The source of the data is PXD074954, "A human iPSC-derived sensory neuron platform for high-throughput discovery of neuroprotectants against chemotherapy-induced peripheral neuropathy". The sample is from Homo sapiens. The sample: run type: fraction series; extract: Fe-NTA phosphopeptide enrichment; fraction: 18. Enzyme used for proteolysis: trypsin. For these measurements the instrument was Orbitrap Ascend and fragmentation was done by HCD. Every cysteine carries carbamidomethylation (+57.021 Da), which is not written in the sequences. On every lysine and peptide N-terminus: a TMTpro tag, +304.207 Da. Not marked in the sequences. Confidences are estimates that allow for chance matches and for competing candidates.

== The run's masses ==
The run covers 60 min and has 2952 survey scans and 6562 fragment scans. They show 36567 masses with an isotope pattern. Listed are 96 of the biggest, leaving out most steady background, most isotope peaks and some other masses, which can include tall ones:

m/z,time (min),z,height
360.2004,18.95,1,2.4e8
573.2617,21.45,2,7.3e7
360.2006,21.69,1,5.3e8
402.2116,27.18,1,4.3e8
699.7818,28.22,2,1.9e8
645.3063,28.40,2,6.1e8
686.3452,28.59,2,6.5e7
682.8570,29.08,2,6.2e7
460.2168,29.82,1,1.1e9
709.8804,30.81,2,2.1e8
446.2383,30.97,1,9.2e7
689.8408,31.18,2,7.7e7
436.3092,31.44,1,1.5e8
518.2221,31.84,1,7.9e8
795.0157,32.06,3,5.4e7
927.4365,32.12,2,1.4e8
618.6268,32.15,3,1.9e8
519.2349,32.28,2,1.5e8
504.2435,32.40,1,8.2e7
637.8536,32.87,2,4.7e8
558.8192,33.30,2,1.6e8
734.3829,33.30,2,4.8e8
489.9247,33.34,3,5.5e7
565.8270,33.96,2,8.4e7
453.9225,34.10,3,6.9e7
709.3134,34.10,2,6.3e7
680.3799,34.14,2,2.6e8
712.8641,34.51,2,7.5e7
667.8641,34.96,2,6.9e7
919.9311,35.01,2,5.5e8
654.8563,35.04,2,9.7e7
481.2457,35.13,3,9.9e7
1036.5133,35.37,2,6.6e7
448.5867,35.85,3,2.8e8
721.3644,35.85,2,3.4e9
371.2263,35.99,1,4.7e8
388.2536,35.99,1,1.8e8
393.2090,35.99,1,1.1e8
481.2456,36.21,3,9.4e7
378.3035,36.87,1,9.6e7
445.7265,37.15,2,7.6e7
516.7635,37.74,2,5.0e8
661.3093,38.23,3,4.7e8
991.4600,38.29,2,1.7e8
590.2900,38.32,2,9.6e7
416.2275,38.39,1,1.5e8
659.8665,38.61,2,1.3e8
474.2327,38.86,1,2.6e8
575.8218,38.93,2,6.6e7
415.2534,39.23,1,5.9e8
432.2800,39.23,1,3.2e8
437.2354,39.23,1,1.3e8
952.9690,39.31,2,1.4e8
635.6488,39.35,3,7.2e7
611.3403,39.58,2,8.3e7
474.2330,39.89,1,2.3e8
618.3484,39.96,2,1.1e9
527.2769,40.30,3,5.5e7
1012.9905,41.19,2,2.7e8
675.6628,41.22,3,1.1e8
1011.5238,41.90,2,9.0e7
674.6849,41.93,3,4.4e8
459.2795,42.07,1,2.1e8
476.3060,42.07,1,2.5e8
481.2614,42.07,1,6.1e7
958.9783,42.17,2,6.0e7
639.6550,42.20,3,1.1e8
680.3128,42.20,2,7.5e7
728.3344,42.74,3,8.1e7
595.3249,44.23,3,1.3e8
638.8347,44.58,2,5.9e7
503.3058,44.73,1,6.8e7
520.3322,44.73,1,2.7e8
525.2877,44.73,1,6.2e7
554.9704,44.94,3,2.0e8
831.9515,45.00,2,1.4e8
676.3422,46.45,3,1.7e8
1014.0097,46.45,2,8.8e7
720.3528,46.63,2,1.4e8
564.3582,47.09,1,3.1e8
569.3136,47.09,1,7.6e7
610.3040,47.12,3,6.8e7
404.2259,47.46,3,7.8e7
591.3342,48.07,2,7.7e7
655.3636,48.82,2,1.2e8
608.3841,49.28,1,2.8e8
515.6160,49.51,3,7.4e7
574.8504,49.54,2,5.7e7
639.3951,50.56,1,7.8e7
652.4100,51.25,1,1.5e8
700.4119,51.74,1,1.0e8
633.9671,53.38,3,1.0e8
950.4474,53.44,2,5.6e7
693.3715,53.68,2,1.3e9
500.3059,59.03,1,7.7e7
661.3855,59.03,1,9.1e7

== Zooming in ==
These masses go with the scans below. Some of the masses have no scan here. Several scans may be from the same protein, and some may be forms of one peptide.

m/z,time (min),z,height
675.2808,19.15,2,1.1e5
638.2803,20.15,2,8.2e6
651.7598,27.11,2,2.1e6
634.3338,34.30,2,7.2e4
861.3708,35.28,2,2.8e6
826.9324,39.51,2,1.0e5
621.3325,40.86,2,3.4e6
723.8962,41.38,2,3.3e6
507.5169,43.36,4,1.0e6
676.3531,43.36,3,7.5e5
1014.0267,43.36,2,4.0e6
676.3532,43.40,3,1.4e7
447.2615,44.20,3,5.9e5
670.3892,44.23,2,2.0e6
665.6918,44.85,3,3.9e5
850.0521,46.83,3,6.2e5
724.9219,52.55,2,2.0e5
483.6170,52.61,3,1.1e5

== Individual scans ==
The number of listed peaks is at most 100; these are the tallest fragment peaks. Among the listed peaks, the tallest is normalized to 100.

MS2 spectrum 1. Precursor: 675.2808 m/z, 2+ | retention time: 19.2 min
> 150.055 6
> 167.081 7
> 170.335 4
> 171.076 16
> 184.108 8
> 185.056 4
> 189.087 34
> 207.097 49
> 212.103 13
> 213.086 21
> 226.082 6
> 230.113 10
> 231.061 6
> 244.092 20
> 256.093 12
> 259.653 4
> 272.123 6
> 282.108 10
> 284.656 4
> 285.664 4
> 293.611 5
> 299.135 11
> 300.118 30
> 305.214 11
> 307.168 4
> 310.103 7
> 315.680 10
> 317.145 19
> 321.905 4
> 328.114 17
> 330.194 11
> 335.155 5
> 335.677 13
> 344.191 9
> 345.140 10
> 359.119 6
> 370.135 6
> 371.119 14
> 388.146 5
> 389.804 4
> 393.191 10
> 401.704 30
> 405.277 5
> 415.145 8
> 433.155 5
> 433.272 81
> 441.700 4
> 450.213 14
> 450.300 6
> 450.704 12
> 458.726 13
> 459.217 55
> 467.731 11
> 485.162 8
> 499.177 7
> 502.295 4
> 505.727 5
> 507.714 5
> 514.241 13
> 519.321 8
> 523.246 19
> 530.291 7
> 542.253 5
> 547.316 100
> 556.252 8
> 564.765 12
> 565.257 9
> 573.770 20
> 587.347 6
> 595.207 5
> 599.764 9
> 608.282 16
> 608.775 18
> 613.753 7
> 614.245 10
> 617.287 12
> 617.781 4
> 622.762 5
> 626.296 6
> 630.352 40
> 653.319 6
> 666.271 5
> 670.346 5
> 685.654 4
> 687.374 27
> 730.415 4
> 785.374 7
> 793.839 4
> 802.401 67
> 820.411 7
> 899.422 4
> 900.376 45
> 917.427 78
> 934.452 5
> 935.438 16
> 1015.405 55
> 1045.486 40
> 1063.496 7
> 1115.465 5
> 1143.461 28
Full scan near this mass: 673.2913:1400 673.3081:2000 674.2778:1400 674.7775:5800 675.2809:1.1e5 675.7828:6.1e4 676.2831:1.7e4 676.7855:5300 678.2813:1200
First choice: QNT[Phospho]GDDQTS
Confidence: 0.98
Alternatives: -
Fragment assignments: 189.09 y2-H2O; 207.10 y2; 212.10 QT-H2O internal; 230.11 QT internal; 231.06 DD internal; 244.09 DQ internal; 305.21 whole tag; 317.15 y3-H2O; 335.16 y3; 345.14 DQT internal; 359.12 DDQ internal; 405.28 a1; 433.16 y4-NH3; 433.27 b1; 519.32 a2; 530.29 b2-NH3; 547.32 b2; 626.30 parent-H3PO4 2+; 630.35 b3-H3PO4; 666.27 parent-H2O 2+; 687.37 b4-H3PO4; 802.40 b5-H3PO4; 900.38 b5; 917.43 b6-H3PO4; 1015.41 b6; 1045.49 b7-H3PO4; 1115.47 a7; 1143.46 b7

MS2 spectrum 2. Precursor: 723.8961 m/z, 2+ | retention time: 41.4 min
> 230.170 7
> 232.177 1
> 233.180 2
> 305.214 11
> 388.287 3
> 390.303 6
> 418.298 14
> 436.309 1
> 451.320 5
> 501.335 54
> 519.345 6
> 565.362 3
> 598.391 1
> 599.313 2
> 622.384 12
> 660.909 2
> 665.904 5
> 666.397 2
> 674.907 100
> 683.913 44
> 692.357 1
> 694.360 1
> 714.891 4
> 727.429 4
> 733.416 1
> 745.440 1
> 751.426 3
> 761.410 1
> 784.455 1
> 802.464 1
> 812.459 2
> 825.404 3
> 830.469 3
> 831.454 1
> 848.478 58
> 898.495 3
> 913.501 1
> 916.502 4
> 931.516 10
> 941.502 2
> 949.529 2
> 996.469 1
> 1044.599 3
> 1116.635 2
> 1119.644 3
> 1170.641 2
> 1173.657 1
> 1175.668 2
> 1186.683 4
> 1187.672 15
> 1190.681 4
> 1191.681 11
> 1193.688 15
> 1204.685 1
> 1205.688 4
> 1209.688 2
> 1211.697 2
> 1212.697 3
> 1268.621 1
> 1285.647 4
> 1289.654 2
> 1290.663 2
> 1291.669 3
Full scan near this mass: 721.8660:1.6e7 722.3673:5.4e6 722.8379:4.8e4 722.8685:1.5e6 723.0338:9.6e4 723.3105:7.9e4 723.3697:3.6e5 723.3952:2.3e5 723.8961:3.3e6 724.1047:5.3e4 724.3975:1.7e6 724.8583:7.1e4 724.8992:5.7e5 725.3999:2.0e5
First choice: LT[Phospho]PEGNK
Confidence: 0.99
Alternatives: -
Fragment assignments: 305.21 whole tag; 390.30 a1; 418.30 b1; 451.32 y1; 501.34 b2-H3PO4; 565.36 y2; 598.39 b3-H3PO4; 599.31 b2; 622.38 y3; 674.91 parent-H3PO4 2+; 714.89 parent-H2O 2+; 727.43 b4-H3PO4; 733.42 y4-H2O; 751.43 y4; 784.46 b5-H3PO4; 825.40 b4; 830.47 y5-H2O; 831.45 y5-NH3; 848.48 y5; 898.50 b6-H3PO4; 931.52 y6-H3PO4; 996.47 b6

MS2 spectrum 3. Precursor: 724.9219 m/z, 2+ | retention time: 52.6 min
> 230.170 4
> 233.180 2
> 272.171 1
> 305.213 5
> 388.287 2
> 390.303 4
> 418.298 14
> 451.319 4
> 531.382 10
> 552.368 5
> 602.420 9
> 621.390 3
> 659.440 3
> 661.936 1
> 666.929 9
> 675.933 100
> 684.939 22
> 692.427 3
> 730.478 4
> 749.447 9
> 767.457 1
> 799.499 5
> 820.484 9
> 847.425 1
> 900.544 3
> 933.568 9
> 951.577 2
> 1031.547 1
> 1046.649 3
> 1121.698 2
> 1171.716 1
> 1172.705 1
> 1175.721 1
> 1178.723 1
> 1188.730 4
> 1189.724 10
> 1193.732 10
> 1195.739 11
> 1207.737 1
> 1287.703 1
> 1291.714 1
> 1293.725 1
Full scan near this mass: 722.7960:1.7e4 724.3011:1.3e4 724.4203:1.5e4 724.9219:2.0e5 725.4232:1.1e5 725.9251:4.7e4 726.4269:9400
First choice: LLAGAS[Phospho]TK
Confidence: 0.98
Alternatives: -
Fragment assignments: 305.21 whole tag; 390.30 a1; 418.30 b1; 451.32 y1; 531.38 b2; 552.37 y2; 602.42 b3; 621.39 y3-H3PO4; 659.44 b4; 675.93 parent-H3PO4 2+; 692.43 y4-H3PO4; 730.48 b5; 749.45 y5-H3PO4; 799.50 b6-H3PO4; 820.48 y6-H3PO4; 847.43 y5; 900.54 b7-H3PO4; 933.57 y7-H3PO4; 1031.55 y7

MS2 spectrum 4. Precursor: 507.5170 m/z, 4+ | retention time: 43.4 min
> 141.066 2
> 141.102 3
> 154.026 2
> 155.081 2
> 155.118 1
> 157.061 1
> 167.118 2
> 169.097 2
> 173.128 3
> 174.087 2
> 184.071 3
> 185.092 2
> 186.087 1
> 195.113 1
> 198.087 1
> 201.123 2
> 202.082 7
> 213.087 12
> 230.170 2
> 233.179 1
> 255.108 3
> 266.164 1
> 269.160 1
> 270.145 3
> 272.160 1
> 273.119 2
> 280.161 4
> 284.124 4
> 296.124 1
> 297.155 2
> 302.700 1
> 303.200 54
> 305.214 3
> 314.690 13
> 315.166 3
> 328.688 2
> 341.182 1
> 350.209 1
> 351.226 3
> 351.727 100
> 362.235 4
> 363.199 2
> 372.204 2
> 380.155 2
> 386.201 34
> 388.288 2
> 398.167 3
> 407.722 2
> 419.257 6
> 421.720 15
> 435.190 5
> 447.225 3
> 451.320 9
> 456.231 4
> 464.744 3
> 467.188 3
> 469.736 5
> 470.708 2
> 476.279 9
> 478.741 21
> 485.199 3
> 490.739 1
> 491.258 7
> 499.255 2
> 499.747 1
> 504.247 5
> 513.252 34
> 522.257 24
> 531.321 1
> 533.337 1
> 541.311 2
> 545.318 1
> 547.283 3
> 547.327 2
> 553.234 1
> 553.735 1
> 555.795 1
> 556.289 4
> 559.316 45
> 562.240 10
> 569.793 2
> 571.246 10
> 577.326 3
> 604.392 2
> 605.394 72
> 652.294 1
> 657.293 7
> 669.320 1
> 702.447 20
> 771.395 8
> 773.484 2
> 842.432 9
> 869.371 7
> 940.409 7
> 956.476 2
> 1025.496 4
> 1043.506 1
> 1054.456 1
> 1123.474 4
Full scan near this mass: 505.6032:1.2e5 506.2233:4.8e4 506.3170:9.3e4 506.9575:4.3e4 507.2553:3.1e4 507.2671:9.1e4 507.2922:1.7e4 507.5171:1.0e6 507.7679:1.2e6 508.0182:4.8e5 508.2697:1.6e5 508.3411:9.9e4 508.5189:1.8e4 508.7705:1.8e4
First choice: GGGT[Phospho]PDANSLAPPGK
Confidence: 0.99
Alternatives: -
Fragment assignments: 141.10 AP-CO internal; 155.08 PG internal; 167.12 PP-CO internal; 169.10 AP internal; 173.13 SL-CO internal; 174.09 NS-CO internal; 184.07 NS-H2O internal; 185.09 PD-CO internal; 186.09 AN internal; 195.11 PP internal; 201.12 SL internal; 202.08 NS internal; 213.09 PD internal; 255.11 ANS-H2O internal; 272.16 SLA internal; 273.12 ANS internal; 284.12 PDA internal; 297.16 NSL-H2O internal; 303.20 y3 2+; 305.21 whole tag; 315.17 NSL internal; 351.73 y4 2+; 362.24 b1; 386.20 ANSL internal; 398.17 PDAN internal; 419.26 b2; 451.32 y1; 476.28 b3; 485.20 PDANS internal; 559.32 b4-H3PO4; 605.39 y3; 657.29 b4; 702.45 y4; 771.40 b6-H3PO4; 773.48 y5; 842.43 b7-H3PO4; 869.37 b6; 940.41 b7; 956.48 b8-H3PO4; 1043.51 b9-H3PO4; 1054.46 b8; 1123.47 b9-H2O

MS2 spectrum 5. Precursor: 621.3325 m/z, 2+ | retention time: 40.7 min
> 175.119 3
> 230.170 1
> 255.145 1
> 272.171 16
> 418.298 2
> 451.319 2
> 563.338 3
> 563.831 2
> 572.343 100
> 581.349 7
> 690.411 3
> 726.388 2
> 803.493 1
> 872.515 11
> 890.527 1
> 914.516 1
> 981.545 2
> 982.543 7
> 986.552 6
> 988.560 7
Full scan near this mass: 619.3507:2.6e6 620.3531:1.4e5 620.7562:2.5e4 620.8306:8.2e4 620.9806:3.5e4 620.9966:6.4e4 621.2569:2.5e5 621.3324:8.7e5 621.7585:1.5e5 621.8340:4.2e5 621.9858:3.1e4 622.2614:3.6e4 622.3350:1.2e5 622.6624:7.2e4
First choice: ISGQLS[Phospho]PR
Confidence: 0.99
Alternatives: -
Fragment assignments: 175.12 y1; 255.15 y2-NH3; 272.17 y2; 418.30 b1; 572.34 parent-H3PO4 2+; 690.41 b4; 726.39 y7-H3PO4; 803.49 b5; 872.52 b6-H3PO4

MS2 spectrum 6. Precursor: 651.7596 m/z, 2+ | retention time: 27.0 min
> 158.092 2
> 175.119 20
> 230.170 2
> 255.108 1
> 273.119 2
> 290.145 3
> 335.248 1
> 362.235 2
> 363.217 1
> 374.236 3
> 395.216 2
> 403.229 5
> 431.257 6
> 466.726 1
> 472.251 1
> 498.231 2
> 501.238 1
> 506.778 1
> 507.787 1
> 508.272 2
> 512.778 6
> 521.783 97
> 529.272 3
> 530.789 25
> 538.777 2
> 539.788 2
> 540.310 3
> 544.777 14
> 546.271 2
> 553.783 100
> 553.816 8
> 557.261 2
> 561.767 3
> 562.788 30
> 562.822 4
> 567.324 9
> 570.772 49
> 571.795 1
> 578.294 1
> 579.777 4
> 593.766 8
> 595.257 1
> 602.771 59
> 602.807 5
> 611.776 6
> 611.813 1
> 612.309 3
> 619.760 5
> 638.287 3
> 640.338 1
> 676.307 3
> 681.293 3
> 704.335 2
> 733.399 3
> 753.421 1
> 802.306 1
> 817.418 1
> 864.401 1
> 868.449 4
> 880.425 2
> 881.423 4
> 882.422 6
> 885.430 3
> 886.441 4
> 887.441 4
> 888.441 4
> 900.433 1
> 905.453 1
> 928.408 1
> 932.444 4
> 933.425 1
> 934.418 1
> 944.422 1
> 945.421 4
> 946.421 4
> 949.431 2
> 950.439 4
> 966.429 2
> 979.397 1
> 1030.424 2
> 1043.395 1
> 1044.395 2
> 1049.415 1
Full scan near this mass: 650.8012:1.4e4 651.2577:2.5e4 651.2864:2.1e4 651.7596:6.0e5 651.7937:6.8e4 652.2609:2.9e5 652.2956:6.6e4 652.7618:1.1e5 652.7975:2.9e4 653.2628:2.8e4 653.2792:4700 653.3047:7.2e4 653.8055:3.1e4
First choice: GS[Phospho]M[Oxidation]GS[Phospho]LDR
Confidence: 0.99
Alternatives: -
Fragment assignments: 158.09 y1-NH3; 175.12 y1; 273.12 y2-NH3; 290.15 y2; 362.24 b1; 403.23 y3; 431.26 b2-H3PO4; 472.25 y4-H3PO4; 501.24 a2; 529.27 y5-H3PO4; 578.29 b3-H3PO4; 602.77 parent-H3PO4 2+; 619.76 parent-CH4SO 2+; 676.31 y6-H3PO4; 802.31 b5-H3PO4; 1030.42 b7-H3PO4

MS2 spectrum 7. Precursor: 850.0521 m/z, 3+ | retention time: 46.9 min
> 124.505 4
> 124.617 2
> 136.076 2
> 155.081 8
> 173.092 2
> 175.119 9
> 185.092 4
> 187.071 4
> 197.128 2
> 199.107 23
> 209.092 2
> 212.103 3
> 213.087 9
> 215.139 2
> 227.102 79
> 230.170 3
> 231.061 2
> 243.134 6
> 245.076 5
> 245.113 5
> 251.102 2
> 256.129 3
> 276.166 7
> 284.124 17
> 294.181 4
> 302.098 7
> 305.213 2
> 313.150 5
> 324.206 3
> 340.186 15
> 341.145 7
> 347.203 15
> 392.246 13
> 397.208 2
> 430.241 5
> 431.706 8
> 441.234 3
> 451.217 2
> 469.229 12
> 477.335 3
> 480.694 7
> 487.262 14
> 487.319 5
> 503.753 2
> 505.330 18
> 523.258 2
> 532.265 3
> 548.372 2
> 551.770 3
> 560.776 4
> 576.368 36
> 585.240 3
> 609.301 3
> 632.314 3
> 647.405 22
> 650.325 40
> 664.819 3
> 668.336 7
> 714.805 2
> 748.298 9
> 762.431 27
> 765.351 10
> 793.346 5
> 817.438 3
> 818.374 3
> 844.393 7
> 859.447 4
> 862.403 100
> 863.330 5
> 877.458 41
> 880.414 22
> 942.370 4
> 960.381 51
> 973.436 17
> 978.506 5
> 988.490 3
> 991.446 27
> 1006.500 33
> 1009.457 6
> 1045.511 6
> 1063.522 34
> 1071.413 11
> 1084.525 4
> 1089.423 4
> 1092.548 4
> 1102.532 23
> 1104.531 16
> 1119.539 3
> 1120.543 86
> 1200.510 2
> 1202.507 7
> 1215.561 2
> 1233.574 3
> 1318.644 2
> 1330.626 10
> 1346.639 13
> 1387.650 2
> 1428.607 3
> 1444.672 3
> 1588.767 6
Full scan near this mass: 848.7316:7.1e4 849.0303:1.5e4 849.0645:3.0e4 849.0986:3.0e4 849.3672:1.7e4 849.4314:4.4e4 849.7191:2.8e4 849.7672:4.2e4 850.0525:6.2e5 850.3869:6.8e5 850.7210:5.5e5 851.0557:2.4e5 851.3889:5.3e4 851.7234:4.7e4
First choice: SLAADDEGGPELEPDYGT[Phospho]ATR
Confidence: 0.99
Alternatives: -
Fragment assignments: 136.08 immonium Y; 155.08 GP internal; 173.09 AT internal; 175.12 y1; 185.09 PD-CO internal; 187.07 AD internal; 199.11 PE-CO internal; 209.09 PE-H2O internal; 212.10 GGP internal; 213.09 PD internal; 215.14 EL-CO internal; 227.10 PE internal; 231.06 DD internal; 243.13 EL internal; 245.08 DE internal; 276.17 y2; 284.12 GPE internal; 302.10 ADD internal; 305.21 whole tag; 340.19 PEL internal; 341.15 EGGP internal; 347.20 y3; 392.25 b1; 397.21 GPEL internal; 430.24 y4-H3PO4; 431.71 y8-H3PO4 2+; 469.23 PELE internal; 477.34 a2; 480.69 y8 2+; 487.26 y5-H3PO4; 487.32 b2-H2O; 505.33 b2; 548.37 a3; 576.37 b3; 585.24 y5; 647.41 b4; 650.33 y6-H3PO4; 714.81 y12 2+; 748.30 y6; 762.43 b5; 765.35 y7-H3PO4; 859.45 b6-H2O; 862.40 y8-H3PO4; 863.33 y7; 877.46 b6; 942.37 y8-H2O; 960.38 y8; 978.51 a7; 988.49 b7-H2O; 991.45 y9-H3PO4; 1006.50 b7; 1045.51 b8-H2O; 1063.52 b8; 1071.41 y9-H2O; 1089.42 y9; 1092.55 a9; 1102.53 b9-H2O; 1104.53 y10-H3PO4; 1120.54 b9; 1202.51 y10; 1233.57 y11-H3PO4; 1318.64 a11; 1330.63 y12-H3PO4; 1346.64 b11; 1387.65 y13-H3PO4; 1428.61 y12; 1444.67 y14-H3PO4; 1588.77 b13

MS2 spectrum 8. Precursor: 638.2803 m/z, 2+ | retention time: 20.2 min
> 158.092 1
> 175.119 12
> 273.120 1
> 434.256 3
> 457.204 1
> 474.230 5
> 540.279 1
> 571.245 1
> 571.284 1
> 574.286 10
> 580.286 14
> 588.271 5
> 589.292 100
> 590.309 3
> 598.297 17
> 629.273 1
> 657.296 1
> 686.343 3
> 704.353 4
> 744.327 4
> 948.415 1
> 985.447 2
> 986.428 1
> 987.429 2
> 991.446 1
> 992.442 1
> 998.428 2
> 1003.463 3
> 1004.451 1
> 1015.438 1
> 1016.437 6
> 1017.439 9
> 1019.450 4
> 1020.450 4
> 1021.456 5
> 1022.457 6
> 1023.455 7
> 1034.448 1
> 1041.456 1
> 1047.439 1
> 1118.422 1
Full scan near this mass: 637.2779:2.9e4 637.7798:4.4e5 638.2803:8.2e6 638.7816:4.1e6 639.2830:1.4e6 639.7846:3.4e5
First choice: ESS[Phospho]NPSDR
Confidence: 0.80
Alternatives: ES[Phospho]SNPSDR (confidence 0.20)
Fragment assignments, taking the likeliest candidate: 158.09 y1-NH3; 175.12 y1; 273.12 y2-NH3; 434.26 b1; 457.20 y4-NH3; 474.23 y4; 571.25 y5-NH3; 588.27 y5; 589.29 parent-H3PO4 2+; 590.31 b3-H3PO4; 629.27 parent-H2O 2+; 657.30 y6-H3PO4; 704.35 b4-H3PO4; 744.33 y7-H3PO4; 1003.46 b7-H3PO4

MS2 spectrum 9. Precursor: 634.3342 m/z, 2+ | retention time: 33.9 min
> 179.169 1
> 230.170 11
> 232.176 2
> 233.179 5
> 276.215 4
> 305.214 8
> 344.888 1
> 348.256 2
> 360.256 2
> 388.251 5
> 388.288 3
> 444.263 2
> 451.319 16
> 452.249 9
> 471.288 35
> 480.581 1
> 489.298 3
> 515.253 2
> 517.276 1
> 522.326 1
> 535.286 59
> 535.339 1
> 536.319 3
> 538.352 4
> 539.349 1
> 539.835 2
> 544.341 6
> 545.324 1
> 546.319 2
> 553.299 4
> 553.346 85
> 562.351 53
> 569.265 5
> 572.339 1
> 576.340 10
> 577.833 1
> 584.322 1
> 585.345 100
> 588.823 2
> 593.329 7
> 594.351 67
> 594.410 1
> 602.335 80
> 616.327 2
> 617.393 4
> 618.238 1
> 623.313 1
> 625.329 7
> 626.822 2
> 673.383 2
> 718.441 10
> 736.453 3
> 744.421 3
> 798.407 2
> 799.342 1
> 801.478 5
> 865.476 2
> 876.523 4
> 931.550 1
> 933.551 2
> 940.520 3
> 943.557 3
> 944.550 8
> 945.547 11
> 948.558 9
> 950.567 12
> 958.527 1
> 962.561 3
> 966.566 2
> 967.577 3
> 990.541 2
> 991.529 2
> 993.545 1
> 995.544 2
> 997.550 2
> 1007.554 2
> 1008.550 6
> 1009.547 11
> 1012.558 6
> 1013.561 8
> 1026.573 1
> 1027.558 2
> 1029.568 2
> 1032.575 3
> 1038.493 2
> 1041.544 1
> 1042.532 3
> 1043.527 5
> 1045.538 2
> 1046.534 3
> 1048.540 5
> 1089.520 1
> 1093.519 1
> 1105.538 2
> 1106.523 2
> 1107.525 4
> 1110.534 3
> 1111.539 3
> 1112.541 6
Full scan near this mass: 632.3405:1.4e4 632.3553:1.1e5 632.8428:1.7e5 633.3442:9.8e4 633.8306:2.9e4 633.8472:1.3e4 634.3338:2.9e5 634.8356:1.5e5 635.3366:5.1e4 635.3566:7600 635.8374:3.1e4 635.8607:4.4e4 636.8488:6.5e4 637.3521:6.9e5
First choice: not identified

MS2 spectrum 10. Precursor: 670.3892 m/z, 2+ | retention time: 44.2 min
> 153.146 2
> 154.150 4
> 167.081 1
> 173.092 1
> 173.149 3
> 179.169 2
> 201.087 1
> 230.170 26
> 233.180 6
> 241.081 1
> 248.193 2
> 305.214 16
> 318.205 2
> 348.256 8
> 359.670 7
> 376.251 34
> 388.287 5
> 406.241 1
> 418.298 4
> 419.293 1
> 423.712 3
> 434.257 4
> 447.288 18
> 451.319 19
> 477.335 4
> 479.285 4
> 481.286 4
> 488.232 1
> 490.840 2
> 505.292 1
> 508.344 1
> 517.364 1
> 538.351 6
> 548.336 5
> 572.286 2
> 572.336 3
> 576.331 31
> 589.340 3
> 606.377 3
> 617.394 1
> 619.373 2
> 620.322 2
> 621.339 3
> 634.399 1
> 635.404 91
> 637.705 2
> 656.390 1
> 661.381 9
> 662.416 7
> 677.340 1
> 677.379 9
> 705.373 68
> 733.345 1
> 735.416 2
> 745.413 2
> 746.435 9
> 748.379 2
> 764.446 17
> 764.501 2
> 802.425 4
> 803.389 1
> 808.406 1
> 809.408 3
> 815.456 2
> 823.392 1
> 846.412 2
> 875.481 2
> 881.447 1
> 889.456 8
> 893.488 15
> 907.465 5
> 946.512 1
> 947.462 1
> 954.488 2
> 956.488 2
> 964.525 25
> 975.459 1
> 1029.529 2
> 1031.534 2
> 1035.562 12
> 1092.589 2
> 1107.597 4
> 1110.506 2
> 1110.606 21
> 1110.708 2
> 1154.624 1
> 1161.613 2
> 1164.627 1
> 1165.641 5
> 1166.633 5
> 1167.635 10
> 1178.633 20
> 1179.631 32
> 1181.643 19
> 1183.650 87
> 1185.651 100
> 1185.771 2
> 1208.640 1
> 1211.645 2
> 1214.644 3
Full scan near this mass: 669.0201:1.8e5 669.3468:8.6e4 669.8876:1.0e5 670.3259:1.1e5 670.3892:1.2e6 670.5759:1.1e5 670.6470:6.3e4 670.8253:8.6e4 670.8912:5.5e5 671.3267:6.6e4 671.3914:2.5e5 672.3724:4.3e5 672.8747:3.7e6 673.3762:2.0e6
First choice: AAEEPSK
Confidence: 0.99
Alternatives: -
Fragment assignments: 173.09 AE-CO internal; 201.09 AE internal; 305.21 whole tag; 348.26 a1; 376.25 b1; 419.29 a2; 447.29 b2; 451.32 y1; 538.35 y2; 548.34 a3; 576.33 b3; 617.39 y3-H2O; 635.40 y3; 661.38 parent-H2O 2+; 677.38 a4; 705.37 b4; 746.44 y4-H2O; 764.45 y4; 802.43 b5; 875.48 y5-H2O; 889.46 b6; 893.49 y5; 946.51 y6-H2O; 964.53 y6

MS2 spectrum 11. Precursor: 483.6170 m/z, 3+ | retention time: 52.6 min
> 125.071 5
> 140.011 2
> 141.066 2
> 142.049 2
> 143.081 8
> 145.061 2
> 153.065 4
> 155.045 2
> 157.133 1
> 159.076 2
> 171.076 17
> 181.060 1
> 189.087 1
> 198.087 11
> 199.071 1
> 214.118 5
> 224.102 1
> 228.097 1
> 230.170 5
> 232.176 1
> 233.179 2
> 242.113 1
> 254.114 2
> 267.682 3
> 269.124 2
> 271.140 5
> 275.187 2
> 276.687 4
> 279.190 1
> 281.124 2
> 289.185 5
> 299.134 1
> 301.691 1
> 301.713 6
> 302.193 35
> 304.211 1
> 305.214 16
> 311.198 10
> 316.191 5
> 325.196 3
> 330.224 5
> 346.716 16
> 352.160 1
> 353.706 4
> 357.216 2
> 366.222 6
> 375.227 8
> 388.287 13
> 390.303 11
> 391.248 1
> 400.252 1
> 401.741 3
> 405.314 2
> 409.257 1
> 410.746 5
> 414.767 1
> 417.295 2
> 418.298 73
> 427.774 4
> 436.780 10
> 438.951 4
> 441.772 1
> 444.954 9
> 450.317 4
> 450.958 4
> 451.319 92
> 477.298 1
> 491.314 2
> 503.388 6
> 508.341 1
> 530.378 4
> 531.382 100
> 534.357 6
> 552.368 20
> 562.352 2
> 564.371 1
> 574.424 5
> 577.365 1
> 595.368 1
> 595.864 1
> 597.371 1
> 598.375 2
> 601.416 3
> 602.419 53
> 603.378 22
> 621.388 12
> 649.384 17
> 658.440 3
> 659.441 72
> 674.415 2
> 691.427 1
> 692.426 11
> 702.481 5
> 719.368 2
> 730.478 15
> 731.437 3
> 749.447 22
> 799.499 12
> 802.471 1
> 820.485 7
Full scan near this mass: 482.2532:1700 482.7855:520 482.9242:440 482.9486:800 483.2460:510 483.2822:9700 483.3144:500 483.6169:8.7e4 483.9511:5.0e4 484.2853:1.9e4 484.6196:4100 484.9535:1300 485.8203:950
Same neutral mass as scan 3, in a different charge state and at about the same time. Shared peaks include that scan's b1, b2, b3, b4, b5, y1 and y2.
First choice: LLAGAS[Phospho]TK
Confidence: 0.98
Alternatives: -
Fragment assignments: 267.68 y2-H2O 2+; 276.69 y2 2+; 305.21 whole tag; 311.20 y3-H3PO4 2+; 346.72 y4-H3PO4 2+; 375.23 y5-H3PO4 2+; 390.30 a1; 410.75 y6-H3PO4 2+; 418.30 b1; 450.96 parent-H3PO4 3+; 451.32 y1; 503.39 a2; 531.38 b2; 534.36 y2-H2O; 552.37 y2; 574.42 a3; 602.42 b3; 621.39 y3-H3PO4; 659.44 b4; 692.43 y4-H3PO4; 702.48 a5; 719.37 y3; 730.48 b5; 749.45 y5-H3PO4; 799.50 b6-H3PO4; 820.49 y6-H3PO4

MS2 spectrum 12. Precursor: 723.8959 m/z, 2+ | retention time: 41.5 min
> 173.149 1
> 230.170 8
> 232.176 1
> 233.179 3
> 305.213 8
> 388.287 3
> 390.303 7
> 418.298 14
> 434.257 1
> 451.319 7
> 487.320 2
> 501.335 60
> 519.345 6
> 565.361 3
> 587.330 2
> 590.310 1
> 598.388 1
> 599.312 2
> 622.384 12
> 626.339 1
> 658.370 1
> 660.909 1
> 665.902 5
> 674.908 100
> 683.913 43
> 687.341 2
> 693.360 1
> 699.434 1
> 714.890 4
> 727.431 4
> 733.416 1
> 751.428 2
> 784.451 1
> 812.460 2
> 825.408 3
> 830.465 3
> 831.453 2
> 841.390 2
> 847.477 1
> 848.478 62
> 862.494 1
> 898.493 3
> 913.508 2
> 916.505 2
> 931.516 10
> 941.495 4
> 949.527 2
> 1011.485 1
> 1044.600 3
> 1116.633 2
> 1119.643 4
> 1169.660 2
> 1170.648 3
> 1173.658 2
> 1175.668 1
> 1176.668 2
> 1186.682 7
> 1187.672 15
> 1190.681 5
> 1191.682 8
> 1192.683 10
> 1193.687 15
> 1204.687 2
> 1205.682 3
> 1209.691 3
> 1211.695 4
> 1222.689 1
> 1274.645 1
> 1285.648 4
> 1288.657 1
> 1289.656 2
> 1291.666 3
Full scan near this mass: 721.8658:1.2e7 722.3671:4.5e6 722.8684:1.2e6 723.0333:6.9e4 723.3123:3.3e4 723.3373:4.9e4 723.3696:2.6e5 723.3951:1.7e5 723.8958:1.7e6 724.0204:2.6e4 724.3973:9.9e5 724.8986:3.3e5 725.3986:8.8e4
Same precursor as scan 2 and at about the same time. The peaks in common include that scan's b1, b2, b4, y1, y2, y3, y4 and y5.
First choice: LT[Phospho]PEGNK
Confidence: 0.99
Alternatives: -
Fragment assignments: 305.21 whole tag; 390.30 a1; 418.30 b1; 451.32 y1; 501.34 b2-H3PO4; 565.36 y2; 598.39 b3-H3PO4; 599.31 b2; 622.38 y3; 674.91 parent-H3PO4 2+; 714.89 parent-H2O 2+; 727.43 b4-H3PO4; 733.42 y4-H2O; 751.43 y4; 784.45 b5-H3PO4; 825.41 b4; 830.47 y5-H2O; 831.45 y5-NH3; 848.48 y5; 898.49 b6-H3PO4; 931.52 y6-H3PO4; 1011.49 y6-H2O

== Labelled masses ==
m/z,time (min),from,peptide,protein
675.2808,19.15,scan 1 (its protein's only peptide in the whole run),QNT[Phospho]GDDQTS,TVP23B (rests on one peptide)
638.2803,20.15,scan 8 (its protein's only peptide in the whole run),ESS[Phospho]NPSDR (site uncertain),RBMX2 (rests on one peptide)
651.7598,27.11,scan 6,GS[Phospho]M[Oxidation]GS[Phospho]LDR,ARVCF
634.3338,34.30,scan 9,not assigned,-
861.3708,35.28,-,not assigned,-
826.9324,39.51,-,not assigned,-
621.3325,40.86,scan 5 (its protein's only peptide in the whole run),ISGQLS[Phospho]PR,DCAF15 (rests on one peptide)
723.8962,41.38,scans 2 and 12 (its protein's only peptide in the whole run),LT[Phospho]PEGNK,TBC1D2B (rests on one peptide)
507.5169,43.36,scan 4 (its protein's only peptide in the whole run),GGGT[Phospho]PDANSLAPPGK,PYGO2 (rests on one peptide)
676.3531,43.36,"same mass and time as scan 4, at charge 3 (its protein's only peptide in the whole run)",GGGT[Phospho]PDANSLAPPGK,PYGO2 (rests on one peptide)
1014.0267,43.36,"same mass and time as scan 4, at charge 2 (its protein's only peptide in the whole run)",GGGT[Phospho]PDANSLAPPGK,PYGO2 (rests on one peptide)
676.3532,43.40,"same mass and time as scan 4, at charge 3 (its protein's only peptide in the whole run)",GGGT[Phospho]PDANSLAPPGK,PYGO2 (rests on one peptide)
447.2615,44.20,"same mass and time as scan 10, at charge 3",AAEEPSK,MARCKS
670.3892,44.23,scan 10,AAEEPSK,MARCKS
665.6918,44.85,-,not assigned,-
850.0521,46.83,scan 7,SLAADDEGGPELEPDYGT[Phospho]ATR,ARVCF
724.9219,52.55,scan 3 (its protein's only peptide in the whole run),LLAGAS[Phospho]TK,SH3RF3 (rests on one peptide)
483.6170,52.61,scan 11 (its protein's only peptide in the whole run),LLAGAS[Phospho]TK,SH3RF3 (rests on one peptide)

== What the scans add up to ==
- Scans 6 and 7: 2 peptides of Splicing regulator ARVCF (ARVCF, O00192). These scans cover residues 267-287 and 331-338 of its 962 residues.